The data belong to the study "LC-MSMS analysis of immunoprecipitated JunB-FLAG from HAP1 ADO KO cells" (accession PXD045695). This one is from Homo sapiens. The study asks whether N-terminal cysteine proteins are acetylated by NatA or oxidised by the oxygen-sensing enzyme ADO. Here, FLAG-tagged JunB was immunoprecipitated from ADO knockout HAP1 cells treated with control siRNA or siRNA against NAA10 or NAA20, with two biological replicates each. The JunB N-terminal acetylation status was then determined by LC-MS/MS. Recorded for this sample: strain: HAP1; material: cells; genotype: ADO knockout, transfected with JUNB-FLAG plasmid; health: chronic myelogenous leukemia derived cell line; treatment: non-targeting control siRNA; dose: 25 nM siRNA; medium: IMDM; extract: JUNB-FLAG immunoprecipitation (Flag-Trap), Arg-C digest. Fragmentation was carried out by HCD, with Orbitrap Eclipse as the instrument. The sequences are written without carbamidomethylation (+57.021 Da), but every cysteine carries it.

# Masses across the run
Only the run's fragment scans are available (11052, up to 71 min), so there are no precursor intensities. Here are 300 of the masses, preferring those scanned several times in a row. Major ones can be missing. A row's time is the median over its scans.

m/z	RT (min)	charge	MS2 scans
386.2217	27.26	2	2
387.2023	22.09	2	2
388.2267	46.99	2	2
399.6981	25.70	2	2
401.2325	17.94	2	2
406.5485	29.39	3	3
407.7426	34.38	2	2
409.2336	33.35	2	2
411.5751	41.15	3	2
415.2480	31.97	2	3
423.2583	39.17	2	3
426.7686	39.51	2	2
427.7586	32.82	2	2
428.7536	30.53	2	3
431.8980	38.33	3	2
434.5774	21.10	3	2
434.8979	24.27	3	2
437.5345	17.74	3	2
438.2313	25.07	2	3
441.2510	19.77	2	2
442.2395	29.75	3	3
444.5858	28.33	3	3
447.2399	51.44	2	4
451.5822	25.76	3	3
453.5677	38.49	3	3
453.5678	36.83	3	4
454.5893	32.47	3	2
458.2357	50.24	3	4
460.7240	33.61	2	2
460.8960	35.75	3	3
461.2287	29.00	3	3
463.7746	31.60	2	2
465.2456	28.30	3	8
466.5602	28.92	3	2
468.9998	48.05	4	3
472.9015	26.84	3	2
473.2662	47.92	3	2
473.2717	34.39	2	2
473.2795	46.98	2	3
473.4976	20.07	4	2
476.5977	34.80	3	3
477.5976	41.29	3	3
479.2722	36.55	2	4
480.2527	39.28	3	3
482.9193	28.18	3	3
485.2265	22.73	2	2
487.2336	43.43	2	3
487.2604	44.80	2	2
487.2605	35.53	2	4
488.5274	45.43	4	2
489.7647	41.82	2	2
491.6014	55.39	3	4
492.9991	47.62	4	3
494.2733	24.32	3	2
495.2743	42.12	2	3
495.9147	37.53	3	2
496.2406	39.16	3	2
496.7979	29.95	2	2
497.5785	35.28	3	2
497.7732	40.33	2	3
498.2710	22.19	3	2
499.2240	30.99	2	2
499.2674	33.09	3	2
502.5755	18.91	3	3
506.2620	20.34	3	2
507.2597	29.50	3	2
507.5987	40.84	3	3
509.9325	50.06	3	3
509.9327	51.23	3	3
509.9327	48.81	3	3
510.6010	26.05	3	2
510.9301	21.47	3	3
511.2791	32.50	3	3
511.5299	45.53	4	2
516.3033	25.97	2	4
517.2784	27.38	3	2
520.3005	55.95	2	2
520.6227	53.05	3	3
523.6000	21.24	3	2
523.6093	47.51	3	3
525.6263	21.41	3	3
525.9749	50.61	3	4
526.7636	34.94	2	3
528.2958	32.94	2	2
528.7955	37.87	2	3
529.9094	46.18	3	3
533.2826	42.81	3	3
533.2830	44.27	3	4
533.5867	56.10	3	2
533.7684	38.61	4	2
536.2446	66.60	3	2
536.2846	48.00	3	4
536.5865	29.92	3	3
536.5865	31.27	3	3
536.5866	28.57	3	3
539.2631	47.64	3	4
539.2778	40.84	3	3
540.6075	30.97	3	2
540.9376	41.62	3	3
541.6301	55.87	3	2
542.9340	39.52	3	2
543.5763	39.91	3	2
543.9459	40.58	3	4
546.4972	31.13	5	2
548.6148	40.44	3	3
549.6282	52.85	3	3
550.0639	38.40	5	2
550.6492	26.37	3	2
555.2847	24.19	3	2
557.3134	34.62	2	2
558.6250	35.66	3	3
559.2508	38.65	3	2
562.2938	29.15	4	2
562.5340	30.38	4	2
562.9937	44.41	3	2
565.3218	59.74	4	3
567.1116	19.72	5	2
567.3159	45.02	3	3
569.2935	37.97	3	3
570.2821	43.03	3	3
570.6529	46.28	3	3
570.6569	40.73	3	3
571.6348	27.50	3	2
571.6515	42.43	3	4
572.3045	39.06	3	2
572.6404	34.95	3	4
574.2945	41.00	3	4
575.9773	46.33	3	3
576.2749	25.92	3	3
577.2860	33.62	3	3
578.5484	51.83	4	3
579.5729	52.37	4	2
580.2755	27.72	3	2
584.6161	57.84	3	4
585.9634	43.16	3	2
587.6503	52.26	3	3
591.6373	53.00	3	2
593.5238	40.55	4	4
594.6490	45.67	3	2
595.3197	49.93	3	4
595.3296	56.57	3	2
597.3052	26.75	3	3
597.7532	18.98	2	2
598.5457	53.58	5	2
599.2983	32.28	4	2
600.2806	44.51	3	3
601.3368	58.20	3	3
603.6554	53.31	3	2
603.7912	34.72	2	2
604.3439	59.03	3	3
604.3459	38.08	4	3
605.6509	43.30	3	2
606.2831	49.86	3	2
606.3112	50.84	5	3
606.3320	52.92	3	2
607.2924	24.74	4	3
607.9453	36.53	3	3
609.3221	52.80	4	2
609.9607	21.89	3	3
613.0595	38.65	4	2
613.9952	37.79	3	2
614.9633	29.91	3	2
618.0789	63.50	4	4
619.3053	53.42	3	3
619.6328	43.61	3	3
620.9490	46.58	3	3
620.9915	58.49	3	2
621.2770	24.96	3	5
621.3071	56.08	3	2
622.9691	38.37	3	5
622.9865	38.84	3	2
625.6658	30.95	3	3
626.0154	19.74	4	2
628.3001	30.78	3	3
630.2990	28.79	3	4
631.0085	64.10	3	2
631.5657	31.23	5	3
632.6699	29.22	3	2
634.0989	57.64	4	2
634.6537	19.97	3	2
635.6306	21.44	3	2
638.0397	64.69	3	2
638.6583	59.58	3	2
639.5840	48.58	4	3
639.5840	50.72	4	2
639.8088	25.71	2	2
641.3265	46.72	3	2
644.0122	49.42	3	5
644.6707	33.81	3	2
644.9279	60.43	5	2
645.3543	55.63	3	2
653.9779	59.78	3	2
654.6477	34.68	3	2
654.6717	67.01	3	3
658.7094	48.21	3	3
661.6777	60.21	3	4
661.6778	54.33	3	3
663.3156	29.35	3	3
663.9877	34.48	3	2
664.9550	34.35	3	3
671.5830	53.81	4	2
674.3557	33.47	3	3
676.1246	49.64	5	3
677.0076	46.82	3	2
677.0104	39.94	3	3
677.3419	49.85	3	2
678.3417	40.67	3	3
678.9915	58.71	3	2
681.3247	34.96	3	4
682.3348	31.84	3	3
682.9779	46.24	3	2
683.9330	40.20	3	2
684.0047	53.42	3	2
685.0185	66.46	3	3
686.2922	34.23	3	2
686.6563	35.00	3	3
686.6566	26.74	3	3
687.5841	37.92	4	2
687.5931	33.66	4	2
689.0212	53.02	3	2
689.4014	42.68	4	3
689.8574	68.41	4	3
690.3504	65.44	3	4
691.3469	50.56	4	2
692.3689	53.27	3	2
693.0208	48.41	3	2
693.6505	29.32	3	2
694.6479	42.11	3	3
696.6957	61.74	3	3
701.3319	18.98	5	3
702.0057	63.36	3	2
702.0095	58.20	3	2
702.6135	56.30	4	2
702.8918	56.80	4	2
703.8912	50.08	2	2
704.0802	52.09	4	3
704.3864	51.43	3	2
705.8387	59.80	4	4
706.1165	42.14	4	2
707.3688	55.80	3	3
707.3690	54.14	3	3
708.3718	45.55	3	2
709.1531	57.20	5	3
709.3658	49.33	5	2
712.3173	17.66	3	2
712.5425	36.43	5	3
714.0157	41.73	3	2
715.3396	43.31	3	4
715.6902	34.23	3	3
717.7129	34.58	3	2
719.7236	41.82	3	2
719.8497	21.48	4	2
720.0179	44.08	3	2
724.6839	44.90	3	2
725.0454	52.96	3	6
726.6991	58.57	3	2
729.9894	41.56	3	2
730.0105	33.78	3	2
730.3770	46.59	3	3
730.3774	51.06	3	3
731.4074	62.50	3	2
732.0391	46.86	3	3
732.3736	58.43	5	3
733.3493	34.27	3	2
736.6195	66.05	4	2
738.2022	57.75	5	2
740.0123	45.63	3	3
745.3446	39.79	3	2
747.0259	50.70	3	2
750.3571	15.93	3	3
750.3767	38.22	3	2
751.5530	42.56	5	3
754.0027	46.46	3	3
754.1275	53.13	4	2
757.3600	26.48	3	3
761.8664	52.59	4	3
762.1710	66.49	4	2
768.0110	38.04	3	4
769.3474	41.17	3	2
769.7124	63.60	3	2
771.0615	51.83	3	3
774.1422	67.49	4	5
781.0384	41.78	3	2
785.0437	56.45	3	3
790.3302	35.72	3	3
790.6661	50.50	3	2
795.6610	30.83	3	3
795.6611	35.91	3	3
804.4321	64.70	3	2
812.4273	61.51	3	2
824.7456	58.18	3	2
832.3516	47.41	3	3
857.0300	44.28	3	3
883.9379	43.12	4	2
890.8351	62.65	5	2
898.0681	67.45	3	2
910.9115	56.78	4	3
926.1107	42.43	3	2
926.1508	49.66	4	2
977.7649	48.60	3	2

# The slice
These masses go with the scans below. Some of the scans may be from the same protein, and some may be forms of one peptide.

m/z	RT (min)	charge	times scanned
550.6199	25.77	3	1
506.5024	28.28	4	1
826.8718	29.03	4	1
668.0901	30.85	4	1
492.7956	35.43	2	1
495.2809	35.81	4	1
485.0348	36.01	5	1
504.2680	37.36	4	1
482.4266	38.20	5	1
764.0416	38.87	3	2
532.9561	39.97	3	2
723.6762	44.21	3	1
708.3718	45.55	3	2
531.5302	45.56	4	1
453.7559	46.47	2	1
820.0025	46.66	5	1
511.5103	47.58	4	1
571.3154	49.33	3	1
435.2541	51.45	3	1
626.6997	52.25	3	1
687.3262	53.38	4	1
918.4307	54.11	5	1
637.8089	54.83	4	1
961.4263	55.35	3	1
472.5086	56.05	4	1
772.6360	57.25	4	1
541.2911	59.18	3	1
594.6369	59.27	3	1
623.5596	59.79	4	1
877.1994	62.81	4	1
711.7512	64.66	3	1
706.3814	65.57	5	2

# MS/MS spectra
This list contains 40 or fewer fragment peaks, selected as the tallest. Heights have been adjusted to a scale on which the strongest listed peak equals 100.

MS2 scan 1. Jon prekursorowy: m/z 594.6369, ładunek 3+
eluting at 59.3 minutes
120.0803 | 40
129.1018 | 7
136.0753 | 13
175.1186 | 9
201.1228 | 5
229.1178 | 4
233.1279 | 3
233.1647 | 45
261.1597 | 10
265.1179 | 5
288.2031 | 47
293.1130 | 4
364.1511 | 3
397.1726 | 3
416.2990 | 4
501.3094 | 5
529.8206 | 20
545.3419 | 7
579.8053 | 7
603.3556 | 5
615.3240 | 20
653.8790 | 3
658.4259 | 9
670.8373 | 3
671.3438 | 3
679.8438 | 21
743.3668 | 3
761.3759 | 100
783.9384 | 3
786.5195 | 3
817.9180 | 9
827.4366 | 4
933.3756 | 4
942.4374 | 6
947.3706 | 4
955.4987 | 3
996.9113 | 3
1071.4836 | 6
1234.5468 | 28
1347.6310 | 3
Assigned peaks:
175.1186: y1 +R
288.2031: y2 +L
579.8053: y9++
615.3240: y10++ +A
679.8438: y11++ +E
761.3759: y12++ +Y
817.9180: y13++ +I
261.1597: b2 +FI
671.3438: y5-NH3
827.4366: y7-NH3
955.4987: y8-NH3
670.8373: y11-H2O++
233.1647: a2
201.1228: internal VE-CO
229.1178: internal VE
265.1179: internal YE-CO
293.1130: internal YE
364.1511: internal YEA
120.0803: immonium F
136.0753: immonium Y
Likeliest peptide: FIYEAWQGVERDLR (0.99)

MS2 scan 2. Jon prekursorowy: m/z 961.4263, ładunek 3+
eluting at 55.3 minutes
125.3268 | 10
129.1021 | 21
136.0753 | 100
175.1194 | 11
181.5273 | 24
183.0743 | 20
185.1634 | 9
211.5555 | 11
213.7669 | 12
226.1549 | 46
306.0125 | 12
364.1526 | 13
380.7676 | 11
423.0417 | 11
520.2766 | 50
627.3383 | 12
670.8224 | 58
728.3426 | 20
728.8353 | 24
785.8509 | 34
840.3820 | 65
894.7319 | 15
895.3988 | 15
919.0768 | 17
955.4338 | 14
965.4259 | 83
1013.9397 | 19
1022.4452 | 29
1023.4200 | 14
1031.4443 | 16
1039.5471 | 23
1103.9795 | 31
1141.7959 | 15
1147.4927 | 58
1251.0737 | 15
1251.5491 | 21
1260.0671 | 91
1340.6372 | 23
Assigned peaks:
175.1194: y1 +R
1039.5471: y9
520.2766: y9++
1340.6372: y12 +GED
670.8224: y12++
728.3426: y13++ +D
785.8509: y14++ +D
965.4259: y17++ +PFD
1022.4452: y18++ +N
1103.9795: y19++ +Y
1147.4927: y20++ +S
1260.0671: y22++ +PK
840.3820: y22+++
894.7319: y23+++ +Y
364.1526: b3 +(+42.01)-SAY
1013.9397: y18-NH3++
1251.0737: y22-H2O++
1251.5491: y22-NH3++
183.0743: b2-H2O
955.4338: prec-H2O+++
226.1549: internal PK
136.0753: immonium Y
Likeliest peptide: (+42.01)-SAYPKSYNPFDDDGEDEGARPAPWR (0.90)

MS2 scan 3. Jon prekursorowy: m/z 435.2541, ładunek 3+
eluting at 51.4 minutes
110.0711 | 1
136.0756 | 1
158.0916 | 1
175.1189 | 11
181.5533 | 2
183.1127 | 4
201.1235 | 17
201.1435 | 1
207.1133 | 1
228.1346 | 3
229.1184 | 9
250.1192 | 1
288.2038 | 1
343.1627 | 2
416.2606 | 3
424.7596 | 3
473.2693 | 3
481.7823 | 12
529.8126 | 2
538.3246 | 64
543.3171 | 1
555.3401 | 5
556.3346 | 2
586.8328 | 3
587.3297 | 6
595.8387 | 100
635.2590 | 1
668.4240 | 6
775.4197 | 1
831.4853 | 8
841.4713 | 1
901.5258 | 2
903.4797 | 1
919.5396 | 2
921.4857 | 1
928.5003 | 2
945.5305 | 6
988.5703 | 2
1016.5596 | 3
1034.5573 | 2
Assigned peaks:
175.1189: y1 +R
288.2038: y2 +L
416.2606: y3 +Q
424.7596: y6++ +YLR
481.7823: y7++ +N
538.3246: y8++ +L
595.8387: y9++ +D
229.1184: b2 +ID
1016.5596: b8
158.0916: y1-NH3
555.3401: y4-NH3
668.4240: y5-NH3
831.4853: y6-NH3
945.5305: y7-NH3
473.2693: y7-NH3++
529.8126: y8-NH3++
586.8328: y9-H2O++
587.3297: y9-NH3++
201.1235: a2
228.1346: internal LN
343.1627: internal DLN
136.0756: immonium Y
Likeliest peptide: IDLNYLRQLR (0.99)

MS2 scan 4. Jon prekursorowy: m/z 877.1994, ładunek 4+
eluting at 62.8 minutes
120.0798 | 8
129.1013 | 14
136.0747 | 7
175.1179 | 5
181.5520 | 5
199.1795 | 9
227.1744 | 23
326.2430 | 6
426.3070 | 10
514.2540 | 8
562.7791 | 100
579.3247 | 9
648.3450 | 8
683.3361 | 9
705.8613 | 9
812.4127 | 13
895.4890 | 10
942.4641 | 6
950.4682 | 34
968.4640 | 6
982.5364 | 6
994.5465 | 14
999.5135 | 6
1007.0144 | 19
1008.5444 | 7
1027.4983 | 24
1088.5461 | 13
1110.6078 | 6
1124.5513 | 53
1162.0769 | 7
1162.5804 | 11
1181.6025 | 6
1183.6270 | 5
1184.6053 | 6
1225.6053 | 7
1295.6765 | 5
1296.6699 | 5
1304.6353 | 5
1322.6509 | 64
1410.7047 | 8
Assigned peaks:
175.1179: y1 +R
579.3247: y4 +QLY
982.5364: y7 +QFK
1110.6078: y8 +Q
1295.6765: y10 +NA
648.3450: y10++
1410.7047: y11 +D
705.8613: y11++
812.4127: y13++ +NV
950.4682: y15++ +FE
1007.0144: y16++ +L
1088.5461: y17++ +Y
1162.0769: y18++ +F
1027.4983: y26+++
426.3070: b4
1183.6270: b12
120.0798: immonium F
136.0747: immonium Y
1162.5804: y18++ 13C
1296.6699: y10 13C
Likeliest peptide: ALKLPSTGEGTQFYLFENVDNAQQFKQLYR (0.90)
Probably mixed in: LIVPNSNGVITTTPTPPGQYFYPR [z=3] - b2 227.1744, b3 326.2430, y9 1124.5513, y10 1225.6053, y11 1322.6509

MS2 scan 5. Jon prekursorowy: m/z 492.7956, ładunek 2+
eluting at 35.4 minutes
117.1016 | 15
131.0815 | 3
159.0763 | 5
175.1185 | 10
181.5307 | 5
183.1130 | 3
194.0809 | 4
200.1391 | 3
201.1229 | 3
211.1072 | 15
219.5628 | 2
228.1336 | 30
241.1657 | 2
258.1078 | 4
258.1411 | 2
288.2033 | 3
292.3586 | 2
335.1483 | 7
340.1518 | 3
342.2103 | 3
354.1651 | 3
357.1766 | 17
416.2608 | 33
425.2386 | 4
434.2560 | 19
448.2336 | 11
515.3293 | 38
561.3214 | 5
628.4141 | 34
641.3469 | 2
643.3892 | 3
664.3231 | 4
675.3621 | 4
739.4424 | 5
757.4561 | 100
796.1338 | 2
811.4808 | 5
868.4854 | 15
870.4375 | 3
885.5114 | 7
Assigned peaks:
175.1185: y1 +R
288.2033: y2 +L
416.2608: y4 +GA
515.3293: y5 +V
628.4141: y6 +I
757.4561: y7 +E
885.5114: y8 +Q
228.1336: b2 +VQ
357.1766: b3 +E
342.2103: y3-NH3
739.4424: y7-H2O
868.4854: y8-NH3
434.2560: y8-H2O++
211.1072: b2-NH3
340.1518: b3-NH3
200.1391: a2
258.1078: internal QE
Likeliest peptide: VQEIVGALR (0.99)

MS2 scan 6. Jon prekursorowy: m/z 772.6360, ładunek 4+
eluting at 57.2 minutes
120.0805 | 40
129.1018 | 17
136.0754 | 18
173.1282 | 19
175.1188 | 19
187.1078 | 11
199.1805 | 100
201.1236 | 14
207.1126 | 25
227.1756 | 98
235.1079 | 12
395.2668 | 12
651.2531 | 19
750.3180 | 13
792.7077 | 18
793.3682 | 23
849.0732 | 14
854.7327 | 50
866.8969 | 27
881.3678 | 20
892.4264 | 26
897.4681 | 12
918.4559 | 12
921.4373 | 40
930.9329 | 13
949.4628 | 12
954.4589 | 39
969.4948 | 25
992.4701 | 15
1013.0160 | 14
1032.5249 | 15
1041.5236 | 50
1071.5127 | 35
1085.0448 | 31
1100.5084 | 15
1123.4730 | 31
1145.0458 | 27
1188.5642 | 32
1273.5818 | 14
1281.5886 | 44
Assigned peaks:
175.1188: y1 +R
651.2531: y5
750.3180: y6 +V
881.3678: y7 +M
1123.4730: y9 +NQ
992.4701: y16++
1071.5127: y18++ +GT
1145.0458: y19++ +F
1188.5642: y20++ +S
792.7077: y20+++
1281.5886: y22++ +GE
854.7327: y22+++
892.4264: y23+++ +I
921.4373: y24+++ +S
954.4589: y25+++ +V
227.1756: b2 +IL
395.2668: b4-H2O
199.1805: a2
173.1282: internal SI-CO
187.1078: internal VS
201.1236: internal SI
207.1126: internal SF-CO
235.1079: internal SF
120.0805: immonium F
Likeliest peptide: ILVSIGESFGTSEKFQKINQMVCNSDR (0.99)

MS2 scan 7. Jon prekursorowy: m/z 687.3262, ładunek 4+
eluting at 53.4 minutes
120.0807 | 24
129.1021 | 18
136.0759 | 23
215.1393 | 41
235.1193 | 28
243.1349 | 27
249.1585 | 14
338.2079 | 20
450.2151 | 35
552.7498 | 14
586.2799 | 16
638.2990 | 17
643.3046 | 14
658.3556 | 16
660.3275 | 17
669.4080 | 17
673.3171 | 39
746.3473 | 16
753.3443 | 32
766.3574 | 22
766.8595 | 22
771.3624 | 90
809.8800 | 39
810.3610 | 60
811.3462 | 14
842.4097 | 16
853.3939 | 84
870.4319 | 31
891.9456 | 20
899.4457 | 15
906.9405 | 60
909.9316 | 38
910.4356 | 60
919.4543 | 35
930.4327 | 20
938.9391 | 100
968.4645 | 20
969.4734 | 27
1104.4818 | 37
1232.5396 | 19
Assigned peaks:
450.2151: y4
638.2990: y6 +ST
938.9391: y17++
235.1193: b2 +HP
586.2799: b5 +FGF
643.3046: b6 +G
771.3624: b7 +Q
870.4319: b8 +V
919.4543: b16++
766.3574: b21+++
746.3473: y8-CH4SO
906.9405: y17-CH4SO++
930.4327: y17-NH3++
753.3443: b7-H2O
853.3939: b8-NH3
910.4356: b16-H2O++
120.0807: immonium F
Likeliest peptide: HPFGFGQVPDNWREVAVGDSTGM(+15.99)AR (0.90)

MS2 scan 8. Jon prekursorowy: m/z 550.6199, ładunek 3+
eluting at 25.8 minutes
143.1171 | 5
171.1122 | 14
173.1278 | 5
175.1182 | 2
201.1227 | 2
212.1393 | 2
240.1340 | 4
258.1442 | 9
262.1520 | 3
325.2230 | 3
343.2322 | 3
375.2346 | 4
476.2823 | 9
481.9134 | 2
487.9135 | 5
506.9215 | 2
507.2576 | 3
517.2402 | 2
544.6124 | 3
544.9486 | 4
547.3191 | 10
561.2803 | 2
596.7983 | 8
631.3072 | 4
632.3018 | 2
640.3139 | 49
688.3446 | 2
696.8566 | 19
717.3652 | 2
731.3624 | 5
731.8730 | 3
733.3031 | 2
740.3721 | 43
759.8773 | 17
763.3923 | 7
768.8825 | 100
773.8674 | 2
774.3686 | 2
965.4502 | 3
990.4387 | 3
Assigned peaks:
175.1182: y1 +R
262.1520: y2 +S
375.2346: y3 +I
476.2823: y4 +T
547.3191: y5 +A
763.3923: y7 +SE
965.4502: y9 +SD
561.2803: y10++ +R
596.7983: y11++ +A
640.3139: y12++ +S
696.8566: y13++ +L
740.3721: y14++ +S
768.8825: y15++ +G
171.1122: b2 +LG
258.1442: b3 +S
631.3072: y12-H2O++
688.3446: y13-NH3++
731.3624: y14-H2O++
759.8773: y15-H2O++
240.1340: b3-H2O
143.1171: a2
544.6124: prec-H2O+++
544.9486: prec-NH3+++
173.1278: internal SL-CO
201.1227: internal SL
Likeliest peptide: LGSLSARSDSEATISR (0.99)

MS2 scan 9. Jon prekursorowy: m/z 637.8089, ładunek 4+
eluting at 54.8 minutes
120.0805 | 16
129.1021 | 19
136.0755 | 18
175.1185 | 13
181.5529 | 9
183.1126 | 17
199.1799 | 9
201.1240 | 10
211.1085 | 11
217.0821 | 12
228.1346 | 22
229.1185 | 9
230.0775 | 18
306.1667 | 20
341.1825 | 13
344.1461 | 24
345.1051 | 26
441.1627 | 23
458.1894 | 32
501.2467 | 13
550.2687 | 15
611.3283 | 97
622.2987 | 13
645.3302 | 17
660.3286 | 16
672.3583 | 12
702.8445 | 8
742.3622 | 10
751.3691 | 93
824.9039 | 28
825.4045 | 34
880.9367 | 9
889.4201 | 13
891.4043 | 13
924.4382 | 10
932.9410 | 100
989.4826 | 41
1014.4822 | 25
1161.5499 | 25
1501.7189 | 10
Assigned peaks: no assignments
Likeliest peptide: no confident match

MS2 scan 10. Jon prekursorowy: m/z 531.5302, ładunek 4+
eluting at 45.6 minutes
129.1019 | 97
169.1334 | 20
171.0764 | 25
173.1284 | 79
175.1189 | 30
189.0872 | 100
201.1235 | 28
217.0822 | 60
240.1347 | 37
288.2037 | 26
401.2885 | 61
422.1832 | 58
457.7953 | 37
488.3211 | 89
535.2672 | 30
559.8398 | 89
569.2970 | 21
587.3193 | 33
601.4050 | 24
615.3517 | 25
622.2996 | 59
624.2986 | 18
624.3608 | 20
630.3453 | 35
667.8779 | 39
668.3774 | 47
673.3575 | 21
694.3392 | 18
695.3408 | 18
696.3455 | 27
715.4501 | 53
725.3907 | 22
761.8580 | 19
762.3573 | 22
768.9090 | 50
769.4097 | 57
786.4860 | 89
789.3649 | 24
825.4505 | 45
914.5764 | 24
Assigned peaks:
175.1189: y1 +R
288.2037: y2 +L
401.2885: y3 +L
488.3211: y4 +S
601.4050: y5 +L
715.4501: y6 +N
786.4860: y7 +A
914.5764: y8 +K
457.7953: y8++
559.8398: y10++ +GF
624.3608: y11++ +E
667.8779: y12++ +S
725.3907: y13++ +D
768.9090: y14++ +S
825.4505: y15++ +I
217.0822: b2 +SE
789.3649: b7
761.8580: b14++
615.3517: y11-H2O++
569.2970: b5-H2O
189.0872: a2
173.1284: internal IS-CO
201.1235: internal IS
668.3774: y12++ 13C
762.3573: b14++ 13C
769.4097: y14++ 13C
Likeliest peptide: SEEKISDSEGFKANLSLLR (0.99)

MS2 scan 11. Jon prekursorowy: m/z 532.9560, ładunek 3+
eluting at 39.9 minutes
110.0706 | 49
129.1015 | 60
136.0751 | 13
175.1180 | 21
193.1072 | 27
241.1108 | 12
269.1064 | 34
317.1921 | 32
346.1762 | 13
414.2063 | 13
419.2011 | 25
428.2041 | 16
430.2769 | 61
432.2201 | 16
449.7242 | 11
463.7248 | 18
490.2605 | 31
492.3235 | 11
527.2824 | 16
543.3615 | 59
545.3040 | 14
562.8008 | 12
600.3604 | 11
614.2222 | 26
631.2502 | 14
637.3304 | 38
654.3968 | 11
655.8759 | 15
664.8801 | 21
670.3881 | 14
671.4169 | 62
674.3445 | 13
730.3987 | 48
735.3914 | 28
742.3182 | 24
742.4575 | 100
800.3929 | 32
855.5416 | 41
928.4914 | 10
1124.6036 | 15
Assigned peaks:
175.1180: y1 +R
317.1921: y3 +AA
430.2769: y4 +L
543.3615: y5 +I
671.4169: y6 +Q
742.4575: y7 +A
855.5416: y8 +L
492.3235: y9++ +K
600.3604: y11++ +SE
664.8801: y12++ +E
730.3987: y13++ +M
269.1064: b2 +HM
614.2222: b5 +ESE
742.3182: b6 +K
428.2041: b7++ +L
463.7248: b8++ +A
654.3968: y6-NH3
655.8759: y12-H2O++
419.2011: b7-H2O++
241.1108: a2
527.2824: prec-NH3+++
110.0706: immonium H
Likeliest peptide: HMESEKLAQILAAR (0.99)

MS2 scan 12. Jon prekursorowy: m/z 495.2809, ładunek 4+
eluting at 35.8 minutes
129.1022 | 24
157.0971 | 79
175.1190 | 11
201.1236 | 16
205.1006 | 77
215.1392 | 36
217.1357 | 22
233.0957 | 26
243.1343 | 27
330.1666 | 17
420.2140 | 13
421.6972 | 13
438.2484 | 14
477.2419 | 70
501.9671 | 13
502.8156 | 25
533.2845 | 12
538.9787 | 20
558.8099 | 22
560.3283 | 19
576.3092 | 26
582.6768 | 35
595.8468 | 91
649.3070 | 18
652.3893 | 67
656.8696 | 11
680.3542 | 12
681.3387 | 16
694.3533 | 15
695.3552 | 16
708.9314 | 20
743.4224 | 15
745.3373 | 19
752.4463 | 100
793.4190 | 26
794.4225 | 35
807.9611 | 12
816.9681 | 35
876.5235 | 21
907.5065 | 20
Assigned peaks:
175.1190: y1 +R
876.5235: y8
502.8156: y9++ +K
560.3283: y10++ +D
595.8468: y11++ +A
652.3893: y12++ +I
708.9314: y13++ +L
752.4463: y14++ +S
501.9671: y14+++
816.9681: y15++ +E
582.6768: y16+++ +L
233.0957: b2 +TM
807.9611: y15-H2O++
205.1006: a2
201.1236: internal SL
215.1392: internal TL
243.1343: internal LE
330.1666: internal LES
Likeliest peptide: TMLESLIADKSGSKKTLR (0.99)

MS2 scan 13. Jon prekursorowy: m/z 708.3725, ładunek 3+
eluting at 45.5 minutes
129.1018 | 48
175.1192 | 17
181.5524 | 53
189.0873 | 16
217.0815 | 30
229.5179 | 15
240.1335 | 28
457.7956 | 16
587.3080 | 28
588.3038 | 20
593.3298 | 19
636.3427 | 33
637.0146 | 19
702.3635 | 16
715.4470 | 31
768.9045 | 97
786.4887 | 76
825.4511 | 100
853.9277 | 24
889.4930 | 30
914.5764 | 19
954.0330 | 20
Same neutral mass as scan 10, in a different charge state and at about the same time. Shared peaks include scan 10's b2, y1, y6, y7, y8, y8++, y14++ and y15++.
Assigned peaks:
175.1192: y1 +R
715.4470: y6
786.4887: y7 +A
914.5764: y8 +K
457.7956: y8++
768.9045: y14++
825.4511: y15++ +I
889.4930: y16++ +K
593.3298: y16+++
954.0330: y17++ +E
636.3427: y17+++
217.0815: b2 +SE
587.3080: b5 +EKI
189.0873: a2
702.3635: prec-H2O+++
Likeliest peptide: SEEKISDSEGFKANLSLLR (0.90)

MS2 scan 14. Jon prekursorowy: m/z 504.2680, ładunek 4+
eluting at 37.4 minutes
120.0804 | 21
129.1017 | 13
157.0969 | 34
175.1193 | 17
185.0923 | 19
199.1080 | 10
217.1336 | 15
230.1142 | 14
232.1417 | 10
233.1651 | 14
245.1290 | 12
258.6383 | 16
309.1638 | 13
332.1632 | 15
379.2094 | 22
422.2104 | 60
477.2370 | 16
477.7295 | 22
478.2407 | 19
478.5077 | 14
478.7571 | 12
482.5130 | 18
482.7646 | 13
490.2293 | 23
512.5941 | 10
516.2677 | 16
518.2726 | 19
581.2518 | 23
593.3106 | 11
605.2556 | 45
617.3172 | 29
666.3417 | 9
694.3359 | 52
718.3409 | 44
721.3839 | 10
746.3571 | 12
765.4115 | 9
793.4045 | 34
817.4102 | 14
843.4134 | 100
Assigned peaks:
175.1193: y1 +R
232.1417: y2 +G
379.2094: y3 +F
516.2677: y4 +H
258.6383: y4++
617.3172: y5 +T
309.1638: y5++
746.3571: y6 +E
843.4134: y7 +P
422.2104: y7++
593.3106: y10++ +LTQ
721.3839: y12++ +KQ
482.5130: y16++++
185.0923: b2 +SP
332.1632: b3 +F
477.2370: y8-H2O++
477.7295: y8-NH3++
157.0969: a2
217.1336: internal PF-CO
230.1142: internal TQ
245.1290: internal PF
120.0804: immonium F
482.7646: y16++++ 13C
Likeliest peptide: SPFLQKQLTQPETHFGR (0.99)
Probably mixed in: RCTYLVLDEADR [z=3] - y4 490.2293, b4 581.2518, y5 605.2556, b5 694.3359, y6 718.3409, b6 793.4045, y7 817.4102

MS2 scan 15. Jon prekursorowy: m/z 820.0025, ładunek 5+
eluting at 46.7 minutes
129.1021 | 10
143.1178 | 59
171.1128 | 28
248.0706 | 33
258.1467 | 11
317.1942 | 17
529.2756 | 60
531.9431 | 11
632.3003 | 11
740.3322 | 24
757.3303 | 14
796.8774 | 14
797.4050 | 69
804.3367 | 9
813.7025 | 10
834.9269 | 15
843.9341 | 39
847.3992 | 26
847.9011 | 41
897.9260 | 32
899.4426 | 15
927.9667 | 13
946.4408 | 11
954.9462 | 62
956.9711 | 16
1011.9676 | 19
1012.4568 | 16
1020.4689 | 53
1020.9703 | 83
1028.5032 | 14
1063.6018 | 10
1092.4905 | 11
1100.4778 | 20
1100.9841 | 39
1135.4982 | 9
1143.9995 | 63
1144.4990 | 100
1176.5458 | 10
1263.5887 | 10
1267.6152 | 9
Assigned peaks:
1063.6018: y10
797.4050: y15++
531.9431: y15+++
899.4426: y17++ +GF
927.9667: y18++ +G
1028.5032: y20++ +SN
843.9341: b14++
956.9711: b16++ +PE
834.9269: b14-H2O++
Likeliest peptide: EYKPKPREPFDLGEPEQSNGGFPCTTAPKIAASSSFR (0.60)

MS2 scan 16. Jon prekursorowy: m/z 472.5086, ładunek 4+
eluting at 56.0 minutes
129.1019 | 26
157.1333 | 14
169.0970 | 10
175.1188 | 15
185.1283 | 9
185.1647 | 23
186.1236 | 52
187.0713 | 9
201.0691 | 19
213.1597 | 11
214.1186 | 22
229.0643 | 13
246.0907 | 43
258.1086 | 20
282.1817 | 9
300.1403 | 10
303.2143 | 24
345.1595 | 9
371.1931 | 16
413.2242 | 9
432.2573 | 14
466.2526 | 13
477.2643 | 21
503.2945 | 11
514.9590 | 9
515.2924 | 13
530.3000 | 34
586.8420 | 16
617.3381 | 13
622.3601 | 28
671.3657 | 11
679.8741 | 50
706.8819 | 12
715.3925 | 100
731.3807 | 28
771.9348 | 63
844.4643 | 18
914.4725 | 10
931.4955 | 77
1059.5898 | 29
Assigned peaks:
175.1188: y1 +R
303.2143: y2 +K
432.2573: y3 +E
503.2945: y4 +A
617.3381: y5 +N
731.3807: y6 +N
844.4643: y7 +I
931.4955: y8 +S
466.2526: y8++
1059.5898: y9 +K
530.3000: y9++
586.8420: y10++ +L
622.3601: y11++ +A
679.8741: y12++ +D
715.3925: y13++ +A
477.2643: y13+++
771.9348: y14++ +L
514.9590: y14+++
246.0907: b2 +MN
345.1595: b3 +V
914.4725: y8-NH3
671.3657: y12-NH3++
706.8819: y13-NH3++
229.0643: b2-NH3
157.1333: internal LA-CO
185.1283: internal LA
185.1647: internal VL-CO
186.1236: internal NV-CO
187.0713: internal AD
213.1597: internal VL
214.1186: internal NV
258.1086: internal ADA
371.1931: internal LADA
515.2924: y14+++ 13C
Likeliest peptide: MNVLADALKSINNAEKR (0.99)

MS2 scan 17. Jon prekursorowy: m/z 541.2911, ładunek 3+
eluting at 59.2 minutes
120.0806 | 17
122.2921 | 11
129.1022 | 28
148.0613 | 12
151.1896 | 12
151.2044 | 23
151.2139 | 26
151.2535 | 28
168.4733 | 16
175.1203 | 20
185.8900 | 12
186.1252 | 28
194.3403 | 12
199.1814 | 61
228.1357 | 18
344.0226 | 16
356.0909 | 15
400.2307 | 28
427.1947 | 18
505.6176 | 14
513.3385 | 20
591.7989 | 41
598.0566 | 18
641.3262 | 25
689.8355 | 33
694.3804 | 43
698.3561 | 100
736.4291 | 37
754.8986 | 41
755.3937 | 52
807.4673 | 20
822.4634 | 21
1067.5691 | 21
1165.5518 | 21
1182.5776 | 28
Assigned peaks:
175.1203: y1 +R
694.3804: y5
822.4634: y6 +K
1067.5691: y8 +NM
1182.5776: y9 +D
591.7989: y9++
641.3262: y10++ +V
698.3561: y11++ +N
754.8986: y12++ +L
1165.5518: y9-NH3
689.8355: y11-NH3++
199.1814: a2
228.1357: internal LN
120.0806: immonium F
755.3937: y12++ 13C
Likeliest peptide: ILNVDNMKQMIFR (0.99)

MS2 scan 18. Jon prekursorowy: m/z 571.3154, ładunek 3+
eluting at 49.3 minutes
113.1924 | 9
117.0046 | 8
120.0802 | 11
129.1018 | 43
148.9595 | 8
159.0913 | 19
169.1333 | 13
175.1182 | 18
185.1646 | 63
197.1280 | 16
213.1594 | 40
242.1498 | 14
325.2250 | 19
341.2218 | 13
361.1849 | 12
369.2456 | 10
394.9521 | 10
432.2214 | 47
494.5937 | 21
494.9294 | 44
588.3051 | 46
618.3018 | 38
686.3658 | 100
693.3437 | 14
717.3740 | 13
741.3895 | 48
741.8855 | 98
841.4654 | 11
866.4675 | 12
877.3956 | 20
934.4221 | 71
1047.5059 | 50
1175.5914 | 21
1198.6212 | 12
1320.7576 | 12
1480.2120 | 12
Assigned peaks:
175.1182: y1 +R
361.1849: y3 +AD
432.2214: y4 +A
618.3018: y5 +W
717.3740: y6 +V
877.3956: y7 +C
934.4221: y8 +G
1047.5059: y9 +I
1175.5914: y10 +K
588.3051: y10++
686.3658: y12++ +PV
213.1594: b2 +VL
341.2218: b3 +Q
741.3895: y13-H2O++
741.8855: y13-NH3++
185.1646: a2
169.1333: internal PV-CO
197.1280: internal PV
242.1498: internal LQ
325.2250: internal PVK
159.0913: immonium W
Likeliest peptide: VLQPVKIGCVWAADR (0.99)

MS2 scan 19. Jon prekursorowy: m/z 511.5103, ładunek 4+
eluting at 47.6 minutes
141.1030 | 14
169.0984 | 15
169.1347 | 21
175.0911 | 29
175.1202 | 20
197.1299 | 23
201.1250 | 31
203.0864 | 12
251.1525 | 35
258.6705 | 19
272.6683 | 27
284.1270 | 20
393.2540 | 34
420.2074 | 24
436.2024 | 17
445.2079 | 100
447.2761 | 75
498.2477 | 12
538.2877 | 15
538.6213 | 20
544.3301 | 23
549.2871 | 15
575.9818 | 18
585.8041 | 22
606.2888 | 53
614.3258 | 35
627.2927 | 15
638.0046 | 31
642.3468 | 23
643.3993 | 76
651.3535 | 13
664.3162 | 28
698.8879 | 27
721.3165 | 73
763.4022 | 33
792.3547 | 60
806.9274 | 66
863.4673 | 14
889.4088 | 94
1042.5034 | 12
Assigned peaks:
175.1202: y1 +R
498.2477: y4 +AHD
627.2927: y5 +E
1042.5034: y9
585.8041: y10++ +K
642.3468: y11++ +L
698.8879: y12++ +L
806.9274: y14++ +SE
538.2877: y14+++
863.4673: y15++ +L
575.9818: y15+++
614.3258: y16+++ +D
638.0046: y17+++ +A
203.0864: b2 +MA
420.2074: y7-NH3++
175.0911: a2
538.6213: y14+++ 13C
Likeliest peptide: MADLSELLKEGTKEAHDR (0.99)
Probably mixed in: LHPVPVPADWMNR [z=3] - b2 251.1525, b4 447.2761, b5 544.3301, y4 606.2888, b6 643.3993, y5 721.3165, y6 792.3547, y7 889.4088

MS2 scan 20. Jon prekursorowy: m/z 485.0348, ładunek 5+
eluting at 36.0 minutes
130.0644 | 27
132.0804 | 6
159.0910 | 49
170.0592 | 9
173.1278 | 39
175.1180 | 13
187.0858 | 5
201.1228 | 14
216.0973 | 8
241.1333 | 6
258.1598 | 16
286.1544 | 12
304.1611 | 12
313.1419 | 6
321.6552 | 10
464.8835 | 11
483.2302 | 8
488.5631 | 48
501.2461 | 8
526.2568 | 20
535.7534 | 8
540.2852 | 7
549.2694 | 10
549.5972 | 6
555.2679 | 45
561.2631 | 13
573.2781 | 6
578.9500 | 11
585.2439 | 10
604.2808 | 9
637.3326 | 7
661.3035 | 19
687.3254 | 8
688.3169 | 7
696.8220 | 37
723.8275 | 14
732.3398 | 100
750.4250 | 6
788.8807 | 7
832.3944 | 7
Assigned peaks:
175.1180: y1 +R
304.1611: y2 +E
561.2631: y4 +QE
535.7534: y8++
604.2808: y9++ +H
661.3035: y10++ +N
696.8220: y11++ +A
464.8835: y11+++
732.3398: y12++ +A
488.5631: y12+++
788.8807: y13++ +L
526.2568: y13+++
832.3944: y14++ +S
555.2679: y14+++
578.9500: y15+++ +A
286.1544: b2 +WV
501.2461: b4 +SQ
687.3254: b5 +W
723.8275: y12-NH3++
483.2302: b4-H2O
258.1598: a2
173.1278: internal SL-CO
201.1228: internal SL
216.0973: internal SQ
159.0910: immonium W
Likeliest peptide: WVSQWASLAANHTRHDQEER (0.99)

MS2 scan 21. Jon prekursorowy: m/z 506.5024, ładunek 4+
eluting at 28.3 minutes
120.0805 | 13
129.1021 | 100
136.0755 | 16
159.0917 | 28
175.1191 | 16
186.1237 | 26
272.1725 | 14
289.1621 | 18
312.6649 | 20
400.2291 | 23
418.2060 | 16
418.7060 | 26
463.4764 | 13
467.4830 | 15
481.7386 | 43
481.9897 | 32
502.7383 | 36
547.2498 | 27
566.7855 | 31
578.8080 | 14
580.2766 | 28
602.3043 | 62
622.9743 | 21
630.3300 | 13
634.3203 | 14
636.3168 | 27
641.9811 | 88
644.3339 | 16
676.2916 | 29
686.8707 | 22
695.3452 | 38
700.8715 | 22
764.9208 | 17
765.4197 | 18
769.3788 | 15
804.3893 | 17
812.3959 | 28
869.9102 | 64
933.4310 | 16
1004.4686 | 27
Assigned peaks:
175.1191: y1 +R
289.1621: y2 +N
418.2060: y3 +E
547.2498: y4 +E
676.2916: y5 +E
804.3893: y6 +K
933.4310: y7 +E
1004.4686: y8 +A
502.7383: y8++
566.7855: y9++ +K
602.3043: y10++ +A
695.3452: y11++ +W
812.3959: y13++ +SF
869.9102: y14++ +D
580.2766: y14+++
622.9743: y15+++ +K
467.4830: y15++++
641.9811: y16+++ +G
481.7386: y16++++
634.3203: b6
129.1021: a2
186.1237: internal GK
120.0805: immonium F
159.0917: immonium W
481.9897: y16++++ 13C
Likeliest peptide: VGKDSFWAKAEKEEENR (0.99)

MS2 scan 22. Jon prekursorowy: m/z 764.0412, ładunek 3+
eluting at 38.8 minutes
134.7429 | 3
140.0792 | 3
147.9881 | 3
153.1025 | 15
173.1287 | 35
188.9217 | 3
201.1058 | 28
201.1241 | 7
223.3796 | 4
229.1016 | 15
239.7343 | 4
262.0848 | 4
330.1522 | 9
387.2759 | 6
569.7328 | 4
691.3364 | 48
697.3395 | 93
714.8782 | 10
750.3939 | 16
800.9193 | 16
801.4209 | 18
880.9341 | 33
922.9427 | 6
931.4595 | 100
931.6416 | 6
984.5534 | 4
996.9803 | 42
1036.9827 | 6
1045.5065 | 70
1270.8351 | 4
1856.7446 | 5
Assigned peaks:
387.2759: y3 +VLR
984.5534: y9
714.8782: y12++ +CQR
750.3939: y13++ +A
800.9193: y14++ +T
880.9341: y15++ +C
931.4595: y16++ +T
996.9803: y17++ +M
1045.5065: y18++ +P
697.3395: y18+++
201.1241: b2 +SL
922.9427: y16-NH3++
173.1287: a2
201.1058: internal PM-CO
229.1016: internal PM
262.0848: internal TC
330.1522: internal PMT
801.4209: y14++ 13C
Likeliest peptide: SLPMTCTACQRPVASQDVLR (0.90)

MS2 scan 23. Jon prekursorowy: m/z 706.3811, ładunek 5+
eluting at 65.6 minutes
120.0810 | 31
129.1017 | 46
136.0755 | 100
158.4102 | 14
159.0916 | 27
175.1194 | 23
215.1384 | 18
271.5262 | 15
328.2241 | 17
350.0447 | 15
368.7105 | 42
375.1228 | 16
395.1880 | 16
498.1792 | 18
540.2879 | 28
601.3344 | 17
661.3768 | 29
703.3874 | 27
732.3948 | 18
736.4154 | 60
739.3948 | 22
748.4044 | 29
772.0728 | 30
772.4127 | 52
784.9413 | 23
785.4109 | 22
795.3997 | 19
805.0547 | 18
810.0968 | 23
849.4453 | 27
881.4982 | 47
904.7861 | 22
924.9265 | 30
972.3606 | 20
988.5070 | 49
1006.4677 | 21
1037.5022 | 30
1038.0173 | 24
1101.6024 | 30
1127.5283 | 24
Assigned peaks:
175.1194: y1 +R
540.2879: y4 +EHV
736.4154: y6 +PV
368.7105: y6++
772.0728: y21+++
988.5070: b8
1101.6024: b9 +I
328.2241: internal IIT
120.0810: immonium F
136.0755: immonium Y
772.4127: y21+++ 13C
Likeliest peptide: KFQILNDEIITILDKYLKSGDGEGTPVEHVR (0.60)

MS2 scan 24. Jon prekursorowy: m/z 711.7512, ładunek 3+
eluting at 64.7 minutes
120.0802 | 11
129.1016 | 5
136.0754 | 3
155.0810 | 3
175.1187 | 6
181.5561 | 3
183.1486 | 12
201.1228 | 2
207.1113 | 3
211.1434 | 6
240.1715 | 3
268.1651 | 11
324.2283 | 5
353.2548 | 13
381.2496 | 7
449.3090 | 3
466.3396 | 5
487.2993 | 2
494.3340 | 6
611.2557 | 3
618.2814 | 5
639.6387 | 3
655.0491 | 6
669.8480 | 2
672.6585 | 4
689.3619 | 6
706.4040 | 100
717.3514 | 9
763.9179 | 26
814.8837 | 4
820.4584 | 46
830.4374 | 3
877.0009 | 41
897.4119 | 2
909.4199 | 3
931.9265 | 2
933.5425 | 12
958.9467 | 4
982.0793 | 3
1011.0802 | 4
Assigned peaks:
175.1187: y1 +R
487.2993: y5
706.4040: y14++
763.9179: y15++ +D
820.4584: y16++ +L
877.0009: y17++ +L
933.5425: y18++ +L
655.0491: y19+++ +P
268.1651: b3 +LGP
381.2496: b4 +L
494.3340: b5 +L
240.1715: a3
353.2548: a4
466.3396: a5
155.0810: internal GP
183.1486: internal PL-CO
201.1228: internal SL
211.1434: internal PL
324.2283: internal PLL
Likeliest peptide: LGPLLLDPSLAVRETAAGALR (0.90)

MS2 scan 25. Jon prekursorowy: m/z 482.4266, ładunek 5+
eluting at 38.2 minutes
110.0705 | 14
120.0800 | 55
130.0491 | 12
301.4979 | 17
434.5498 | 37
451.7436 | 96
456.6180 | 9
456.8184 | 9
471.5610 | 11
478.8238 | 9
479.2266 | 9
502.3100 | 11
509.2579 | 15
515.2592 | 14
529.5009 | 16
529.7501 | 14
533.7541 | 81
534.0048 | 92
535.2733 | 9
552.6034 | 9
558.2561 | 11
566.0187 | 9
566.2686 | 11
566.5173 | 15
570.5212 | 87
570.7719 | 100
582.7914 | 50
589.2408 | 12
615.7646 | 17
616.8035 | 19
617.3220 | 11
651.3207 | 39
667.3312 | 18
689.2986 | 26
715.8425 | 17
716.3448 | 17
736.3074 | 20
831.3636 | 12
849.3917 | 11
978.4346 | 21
Assigned peaks:
502.3100: y4
451.7436: y7++ +ERD
301.4979: y7+++
509.2579: y8++ +D
582.7914: y9++ +F
651.3207: y10++ +H
434.5498: y10+++
715.8425: y11++ +E
515.2592: y12+++ +L
456.6180: y18^5
130.0491: b1 +(+42.01)-S
736.3074: b6
978.4346: b8 +EL
478.8238: prec-H2O^5
110.0705: immonium H
120.0800: immonium F
456.8184: y18^5 13C
716.3448: y11++ 13C
Likeliest peptide: (+42.01)-SFGRDMELEHFDERDKAQR (0.99)

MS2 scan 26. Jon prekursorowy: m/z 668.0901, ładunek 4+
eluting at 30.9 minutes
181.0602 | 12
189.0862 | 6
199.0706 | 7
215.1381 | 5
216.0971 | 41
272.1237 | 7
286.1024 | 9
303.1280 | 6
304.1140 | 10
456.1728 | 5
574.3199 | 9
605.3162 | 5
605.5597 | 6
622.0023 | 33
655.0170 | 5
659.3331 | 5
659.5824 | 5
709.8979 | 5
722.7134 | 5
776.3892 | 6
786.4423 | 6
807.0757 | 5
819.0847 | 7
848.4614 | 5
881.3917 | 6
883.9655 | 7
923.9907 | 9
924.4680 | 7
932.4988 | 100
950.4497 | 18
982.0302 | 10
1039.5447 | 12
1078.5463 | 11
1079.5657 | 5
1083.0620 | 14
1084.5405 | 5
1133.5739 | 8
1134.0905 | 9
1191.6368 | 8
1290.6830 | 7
Assigned peaks:
574.3199: y5
776.3892: y7 +SD
950.4497: y9 +SS
1078.5463: y10 +K
1191.6368: y11 +I
1290.6830: y12 +V
709.8979: y13++ +K
848.4614: y15++ +NY
883.9655: y16++ +A
932.4988: y17++ +P
622.0023: y17+++
982.0302: y18++ +V
655.0170: y18+++
1039.5447: y19++ +D
1083.0620: y20++ +S
1133.5739: y21++ +T
216.0971: b2 +SQ
303.1280: b3 +S
923.9907: y17-NH3++
199.0706: b2-NH3
286.1024: b3-NH3
189.0862: internal ST
304.1140: internal TSD
Likeliest peptide: SQSTTSDVPANYKVIKSSSDAQLSR (0.99)

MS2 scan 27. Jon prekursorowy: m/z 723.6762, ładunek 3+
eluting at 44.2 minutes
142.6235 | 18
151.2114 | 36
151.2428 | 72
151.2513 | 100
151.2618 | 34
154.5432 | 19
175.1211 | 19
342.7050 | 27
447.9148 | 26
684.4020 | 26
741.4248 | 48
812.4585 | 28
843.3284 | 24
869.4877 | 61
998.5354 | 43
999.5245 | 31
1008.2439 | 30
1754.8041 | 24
Assigned peaks:
175.1211: y1 +R
684.4020: y6
342.7050: y6++
741.4248: y7 +G
812.4585: y8 +A
869.4877: y9 +G
998.5354: y10 +E
Likeliest peptide: GCPRAWDQEAEGAGPELGLR (0.90)

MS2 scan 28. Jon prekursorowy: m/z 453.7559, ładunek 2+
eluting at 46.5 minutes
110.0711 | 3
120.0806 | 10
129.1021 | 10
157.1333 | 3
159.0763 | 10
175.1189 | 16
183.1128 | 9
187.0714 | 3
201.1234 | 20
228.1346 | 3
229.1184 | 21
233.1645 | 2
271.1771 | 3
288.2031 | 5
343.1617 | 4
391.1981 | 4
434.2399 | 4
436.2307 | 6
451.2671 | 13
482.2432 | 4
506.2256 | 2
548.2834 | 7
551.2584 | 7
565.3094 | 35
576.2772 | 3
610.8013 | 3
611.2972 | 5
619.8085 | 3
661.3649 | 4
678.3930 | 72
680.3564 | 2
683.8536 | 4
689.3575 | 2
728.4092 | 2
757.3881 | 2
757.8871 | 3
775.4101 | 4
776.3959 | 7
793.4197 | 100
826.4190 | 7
Compared with scan 3, the neutral mass is about 397.24 Da lighter. Recurring here: that scan's b2, y1 and y2.
Assigned peaks:
175.1189: y1 +R
288.2031: y2 +L
451.2671: y3 +Y
565.3094: y4 +N
678.3930: y5 +L
793.4197: y6 +D
229.1184: b2 +ID
271.1771: y2-NH3
434.2399: y3-NH3
548.2834: y4-NH3
661.3649: y5-NH3
775.4101: y6-H2O
776.3959: y6-NH3
201.1234: a2
228.1346: internal LN
343.1617: internal DLN
391.1981: internal LNY
506.2256: internal DLNY
Likeliest peptide: IDLNYLR (0.99)

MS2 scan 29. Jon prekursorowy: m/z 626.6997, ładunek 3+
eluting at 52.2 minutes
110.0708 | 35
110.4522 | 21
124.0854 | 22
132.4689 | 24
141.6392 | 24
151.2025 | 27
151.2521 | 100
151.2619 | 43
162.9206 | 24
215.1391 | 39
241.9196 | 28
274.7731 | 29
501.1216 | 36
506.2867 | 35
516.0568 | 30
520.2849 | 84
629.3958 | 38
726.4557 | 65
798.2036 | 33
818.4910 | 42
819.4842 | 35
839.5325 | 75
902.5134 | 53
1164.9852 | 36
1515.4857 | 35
Assigned peaks:
726.4557: y6
839.5325: y7 +L
629.3958: y11++
818.4910: y14++ +SKY
902.5134: b8
520.2849: b9++ +H
215.1391: a2
110.0708: immonium H
Likeliest peptide: LESKYAPLHLVPLIER (0.90)

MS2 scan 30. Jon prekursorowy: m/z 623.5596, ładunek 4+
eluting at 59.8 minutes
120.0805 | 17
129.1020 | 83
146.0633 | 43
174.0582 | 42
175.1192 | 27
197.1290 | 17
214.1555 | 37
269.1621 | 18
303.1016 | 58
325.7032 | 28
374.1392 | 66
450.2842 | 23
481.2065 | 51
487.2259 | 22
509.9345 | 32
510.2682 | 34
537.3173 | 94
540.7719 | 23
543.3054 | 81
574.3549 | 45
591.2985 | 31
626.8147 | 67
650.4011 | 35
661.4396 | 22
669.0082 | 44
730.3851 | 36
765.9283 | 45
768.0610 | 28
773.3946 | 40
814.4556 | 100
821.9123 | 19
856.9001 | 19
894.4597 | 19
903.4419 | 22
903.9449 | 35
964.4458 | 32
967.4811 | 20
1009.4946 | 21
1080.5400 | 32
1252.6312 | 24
Assigned peaks:
175.1192: y1 +R
450.2842: y3 +FK
537.3173: y4 +S
269.1621: y4++
650.4011: y5 +L
325.7032: y5++
894.4597: y7 +DE
1009.4946: y8 +D
1080.5400: y9 +A
540.7719: y9++
591.2985: y10++ +T
1252.6312: y11 +A
626.8147: y11++
509.9345: y13+++ +FK
821.9123: y14++ +D
903.4419: y15++ +Y
967.4811: y16++ +K
669.0082: y17+++ +A
730.3851: y19+++ +AI
773.3946: y20+++ +E
174.0582: b1 +(+42.01)-M
303.1016: b2 +E
374.1392: b3 +A
487.2259: b4 +I
964.4458: b8
856.9001: b15++
146.0633: a1
120.0805: immonium F
510.2682: y13+++ 13C
903.9449: y15++ 13C
Likeliest peptide: (+42.01)-MEAIAKYDFKATADDELSFKR (0.99)

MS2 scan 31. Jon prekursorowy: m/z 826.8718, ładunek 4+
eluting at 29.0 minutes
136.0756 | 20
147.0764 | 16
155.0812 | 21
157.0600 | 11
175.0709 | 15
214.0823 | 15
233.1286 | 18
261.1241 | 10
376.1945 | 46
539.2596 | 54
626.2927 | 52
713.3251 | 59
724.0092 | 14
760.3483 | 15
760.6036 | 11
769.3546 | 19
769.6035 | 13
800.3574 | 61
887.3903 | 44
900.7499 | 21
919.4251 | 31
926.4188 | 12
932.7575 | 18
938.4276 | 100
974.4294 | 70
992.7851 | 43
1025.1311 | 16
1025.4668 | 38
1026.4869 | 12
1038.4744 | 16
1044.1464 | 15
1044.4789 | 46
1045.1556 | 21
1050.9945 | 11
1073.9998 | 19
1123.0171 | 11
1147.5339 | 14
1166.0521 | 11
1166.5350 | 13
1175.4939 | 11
Assigned peaks:
376.1945: y4
539.2596: y5 +Y
626.2927: y6 +S
713.3251: y7 +S
800.3574: y8 +S
887.3903: y9 +S
974.4294: y10 +S
1175.4939: y13 +GGS
1038.4744: y21++
1073.9998: y22++ +A
1147.5339: y23++ +F
919.4251: y28+++
938.4276: y29+++ +G
992.7851: y30+++ +Y
1044.1464: y32+++ +GP
175.0709: b2 +SS
1166.0521: b24++
1025.1311: b32+++
261.1241: y5-H2O++
157.0600: b2-H2O
214.0823: b3-H2O
147.0764: a2
155.0812: internal GP
136.0756: immonium Y
1025.4668: b32+++ 13C
1044.4789: y32+++ 13C
Likeliest peptide: SSGPYGGGGQYFAKPRNQGGYGGSSSSSSYGSGR (0.90)

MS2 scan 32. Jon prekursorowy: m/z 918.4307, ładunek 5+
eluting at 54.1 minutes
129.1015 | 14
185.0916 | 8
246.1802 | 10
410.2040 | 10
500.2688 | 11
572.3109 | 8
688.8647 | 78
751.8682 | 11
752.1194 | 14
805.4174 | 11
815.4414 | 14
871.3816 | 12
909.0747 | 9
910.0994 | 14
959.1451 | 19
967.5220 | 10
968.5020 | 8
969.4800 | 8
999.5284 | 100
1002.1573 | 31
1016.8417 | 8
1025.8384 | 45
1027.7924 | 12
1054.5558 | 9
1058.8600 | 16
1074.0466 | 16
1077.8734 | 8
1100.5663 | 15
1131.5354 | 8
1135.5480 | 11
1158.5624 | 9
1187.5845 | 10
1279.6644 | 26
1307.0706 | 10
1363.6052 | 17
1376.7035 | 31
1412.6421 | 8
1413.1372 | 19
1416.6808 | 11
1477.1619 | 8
Assigned peaks:
246.1802: y2 +KV
572.3109: y4 +YY
967.5220: y8
1054.5558: y9 +S
1279.6644: y11 +PQ
1376.7035: y12 +P
688.8647: y12++
871.3816: b22+++
909.0747: b23+++ +I
1412.6421: b24++ +V
1027.7924: b26+++ +QE
185.0916: b2-H2O
410.2040: internal PPQS
1413.1372: b24++ 13C
Likeliest peptide: TTENNYCPHYEKVSGDYGHPVYIVQEMPPQSPANIYYKV (0.90)

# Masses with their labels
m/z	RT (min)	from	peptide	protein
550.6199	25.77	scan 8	LGSLSARSDSEATISR	CEP170
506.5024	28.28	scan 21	VGKDSFWAKAEKEEENR	DBNL
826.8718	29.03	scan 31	SSGPYGGGGQYFAKPRNQGGYGGSSSSSSYGSGR	HNRNPA1
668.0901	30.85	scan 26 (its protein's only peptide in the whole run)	SQSTTSDVPANYKVIKSSSDAQLSR	TBC1D22B (rests on one peptide)
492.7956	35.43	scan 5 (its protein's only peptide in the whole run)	VQEIVGALR	NT5C3B (rests on one peptide)
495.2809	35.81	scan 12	TMLESLIADKSGSKKTLR	CYFIP1 (or a close relative)
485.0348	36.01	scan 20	WVSQWASLAANHTRHDQEER	CEP170
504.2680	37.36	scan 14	SPFLQKQLTQPETHFGR	DBNL
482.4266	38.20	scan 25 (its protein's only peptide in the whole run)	(+42.01)-SFGRDMELEHFDERDKAQR	DCLK1 (rests on one peptide)
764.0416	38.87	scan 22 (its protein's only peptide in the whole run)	SLPMTCTACQRPVASQDVLR	UBOX5 (rests on one peptide)
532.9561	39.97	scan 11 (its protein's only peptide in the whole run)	HMESEKLAQILAAR	OTUD6B (rests on one peptide)
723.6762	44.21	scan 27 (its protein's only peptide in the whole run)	GCPRAWDQEAEGAGPELGLR	ALDH16A1 (rests on one peptide)
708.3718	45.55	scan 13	SEEKISDSEGFKANLSLLR	SFPQ
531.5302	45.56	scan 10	SEEKISDSEGFKANLSLLR	SFPQ
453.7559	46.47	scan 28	IDLNYLR	NIT1
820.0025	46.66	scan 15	EYKPKPREPFDLGEPEQSNGGFPCTTAPKIAASSSFR (uncertain)	SH3GL1, if the peptide is right
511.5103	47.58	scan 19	MADLSELLKEGTKEAHDR	HMOX2
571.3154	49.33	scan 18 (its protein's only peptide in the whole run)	VLQPVKIGCVWAADR	CHAF1A (rests on one peptide)
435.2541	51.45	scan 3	IDLNYLRQLR	NIT1
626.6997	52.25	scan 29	LESKYAPLHLVPLIER	CYFIP1
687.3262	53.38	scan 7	HPFGFGQVPDNWREVAVGDSTGM(+15.99)AR	LOXL1
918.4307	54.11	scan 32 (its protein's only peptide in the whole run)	TTENNYCPHYEKVSGDYGHPVYIVQEMPPQSPANIYYKV	EFNB1 (rests on one peptide)
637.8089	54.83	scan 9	not assigned	-
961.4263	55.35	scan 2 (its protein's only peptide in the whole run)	(+42.01)-SAYPKSYNPFDDDGEDEGARPAPWR	SNAP29 (rests on one peptide)
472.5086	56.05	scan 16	MNVLADALKSINNAEKR	RPS15A
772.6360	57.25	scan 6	ILVSIGESFGTSEKFQKINQMVCNSDR	RB1
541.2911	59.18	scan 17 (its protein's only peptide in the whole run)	ILNVDNMKQMIFR	TBC1D15 (rests on one peptide)
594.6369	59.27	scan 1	FIYEAWQGVERDLR	MCRIP1
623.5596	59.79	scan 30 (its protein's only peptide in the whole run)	(+42.01)-MEAIAKYDFKATADDELSFKR	GRB2 (rests on one peptide)
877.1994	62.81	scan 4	ALKLPSTGEGTQFYLFENVDNAQQFKQLYR	HMOX2
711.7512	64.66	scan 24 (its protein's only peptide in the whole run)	LGPLLLDPSLAVRETAAGALR	HEATR3 (rests on one peptide)
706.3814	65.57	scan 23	KFQILNDEIITILDKYLKSGDGEGTPVEHVR (uncertain)	CYFIP1, if the peptide is right

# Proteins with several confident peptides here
- Scans 3 and 28: 2 peptides of Deaminated glutathione amidase (NIT1, Q86X76). These scans cover residues 296-305 of its 327 residues.
- Scans 4 and 19: 2 peptides of Heme oxygenase 2 (HMOX2, P30519). These scans cover residues 30-47 and 174-203 of its 316 residues.
- Scans 8 and 20: 2 peptides of Centrosomal protein of 170 kDa (CEP170, Q5SW79). These scans cover residues 583-602 and 1158-1173 of its 1584 residues.
- Scans 12 and 29: 2 peptides of Cytoplasmic FMR1-interacting protein 1 (CYFIP1, Q7L576). These scans cover residues 564-581 and 1050-1065 of its 1253 residues. 1 of the peptides could also come from a close relative. Scan 23 may belong here too.
- Scans 14 and 21: 2 peptides of Drebrin-like protein (DBNL, Q9UJU6). These scans cover residues 174-190 and 283-299 of its 430 residues.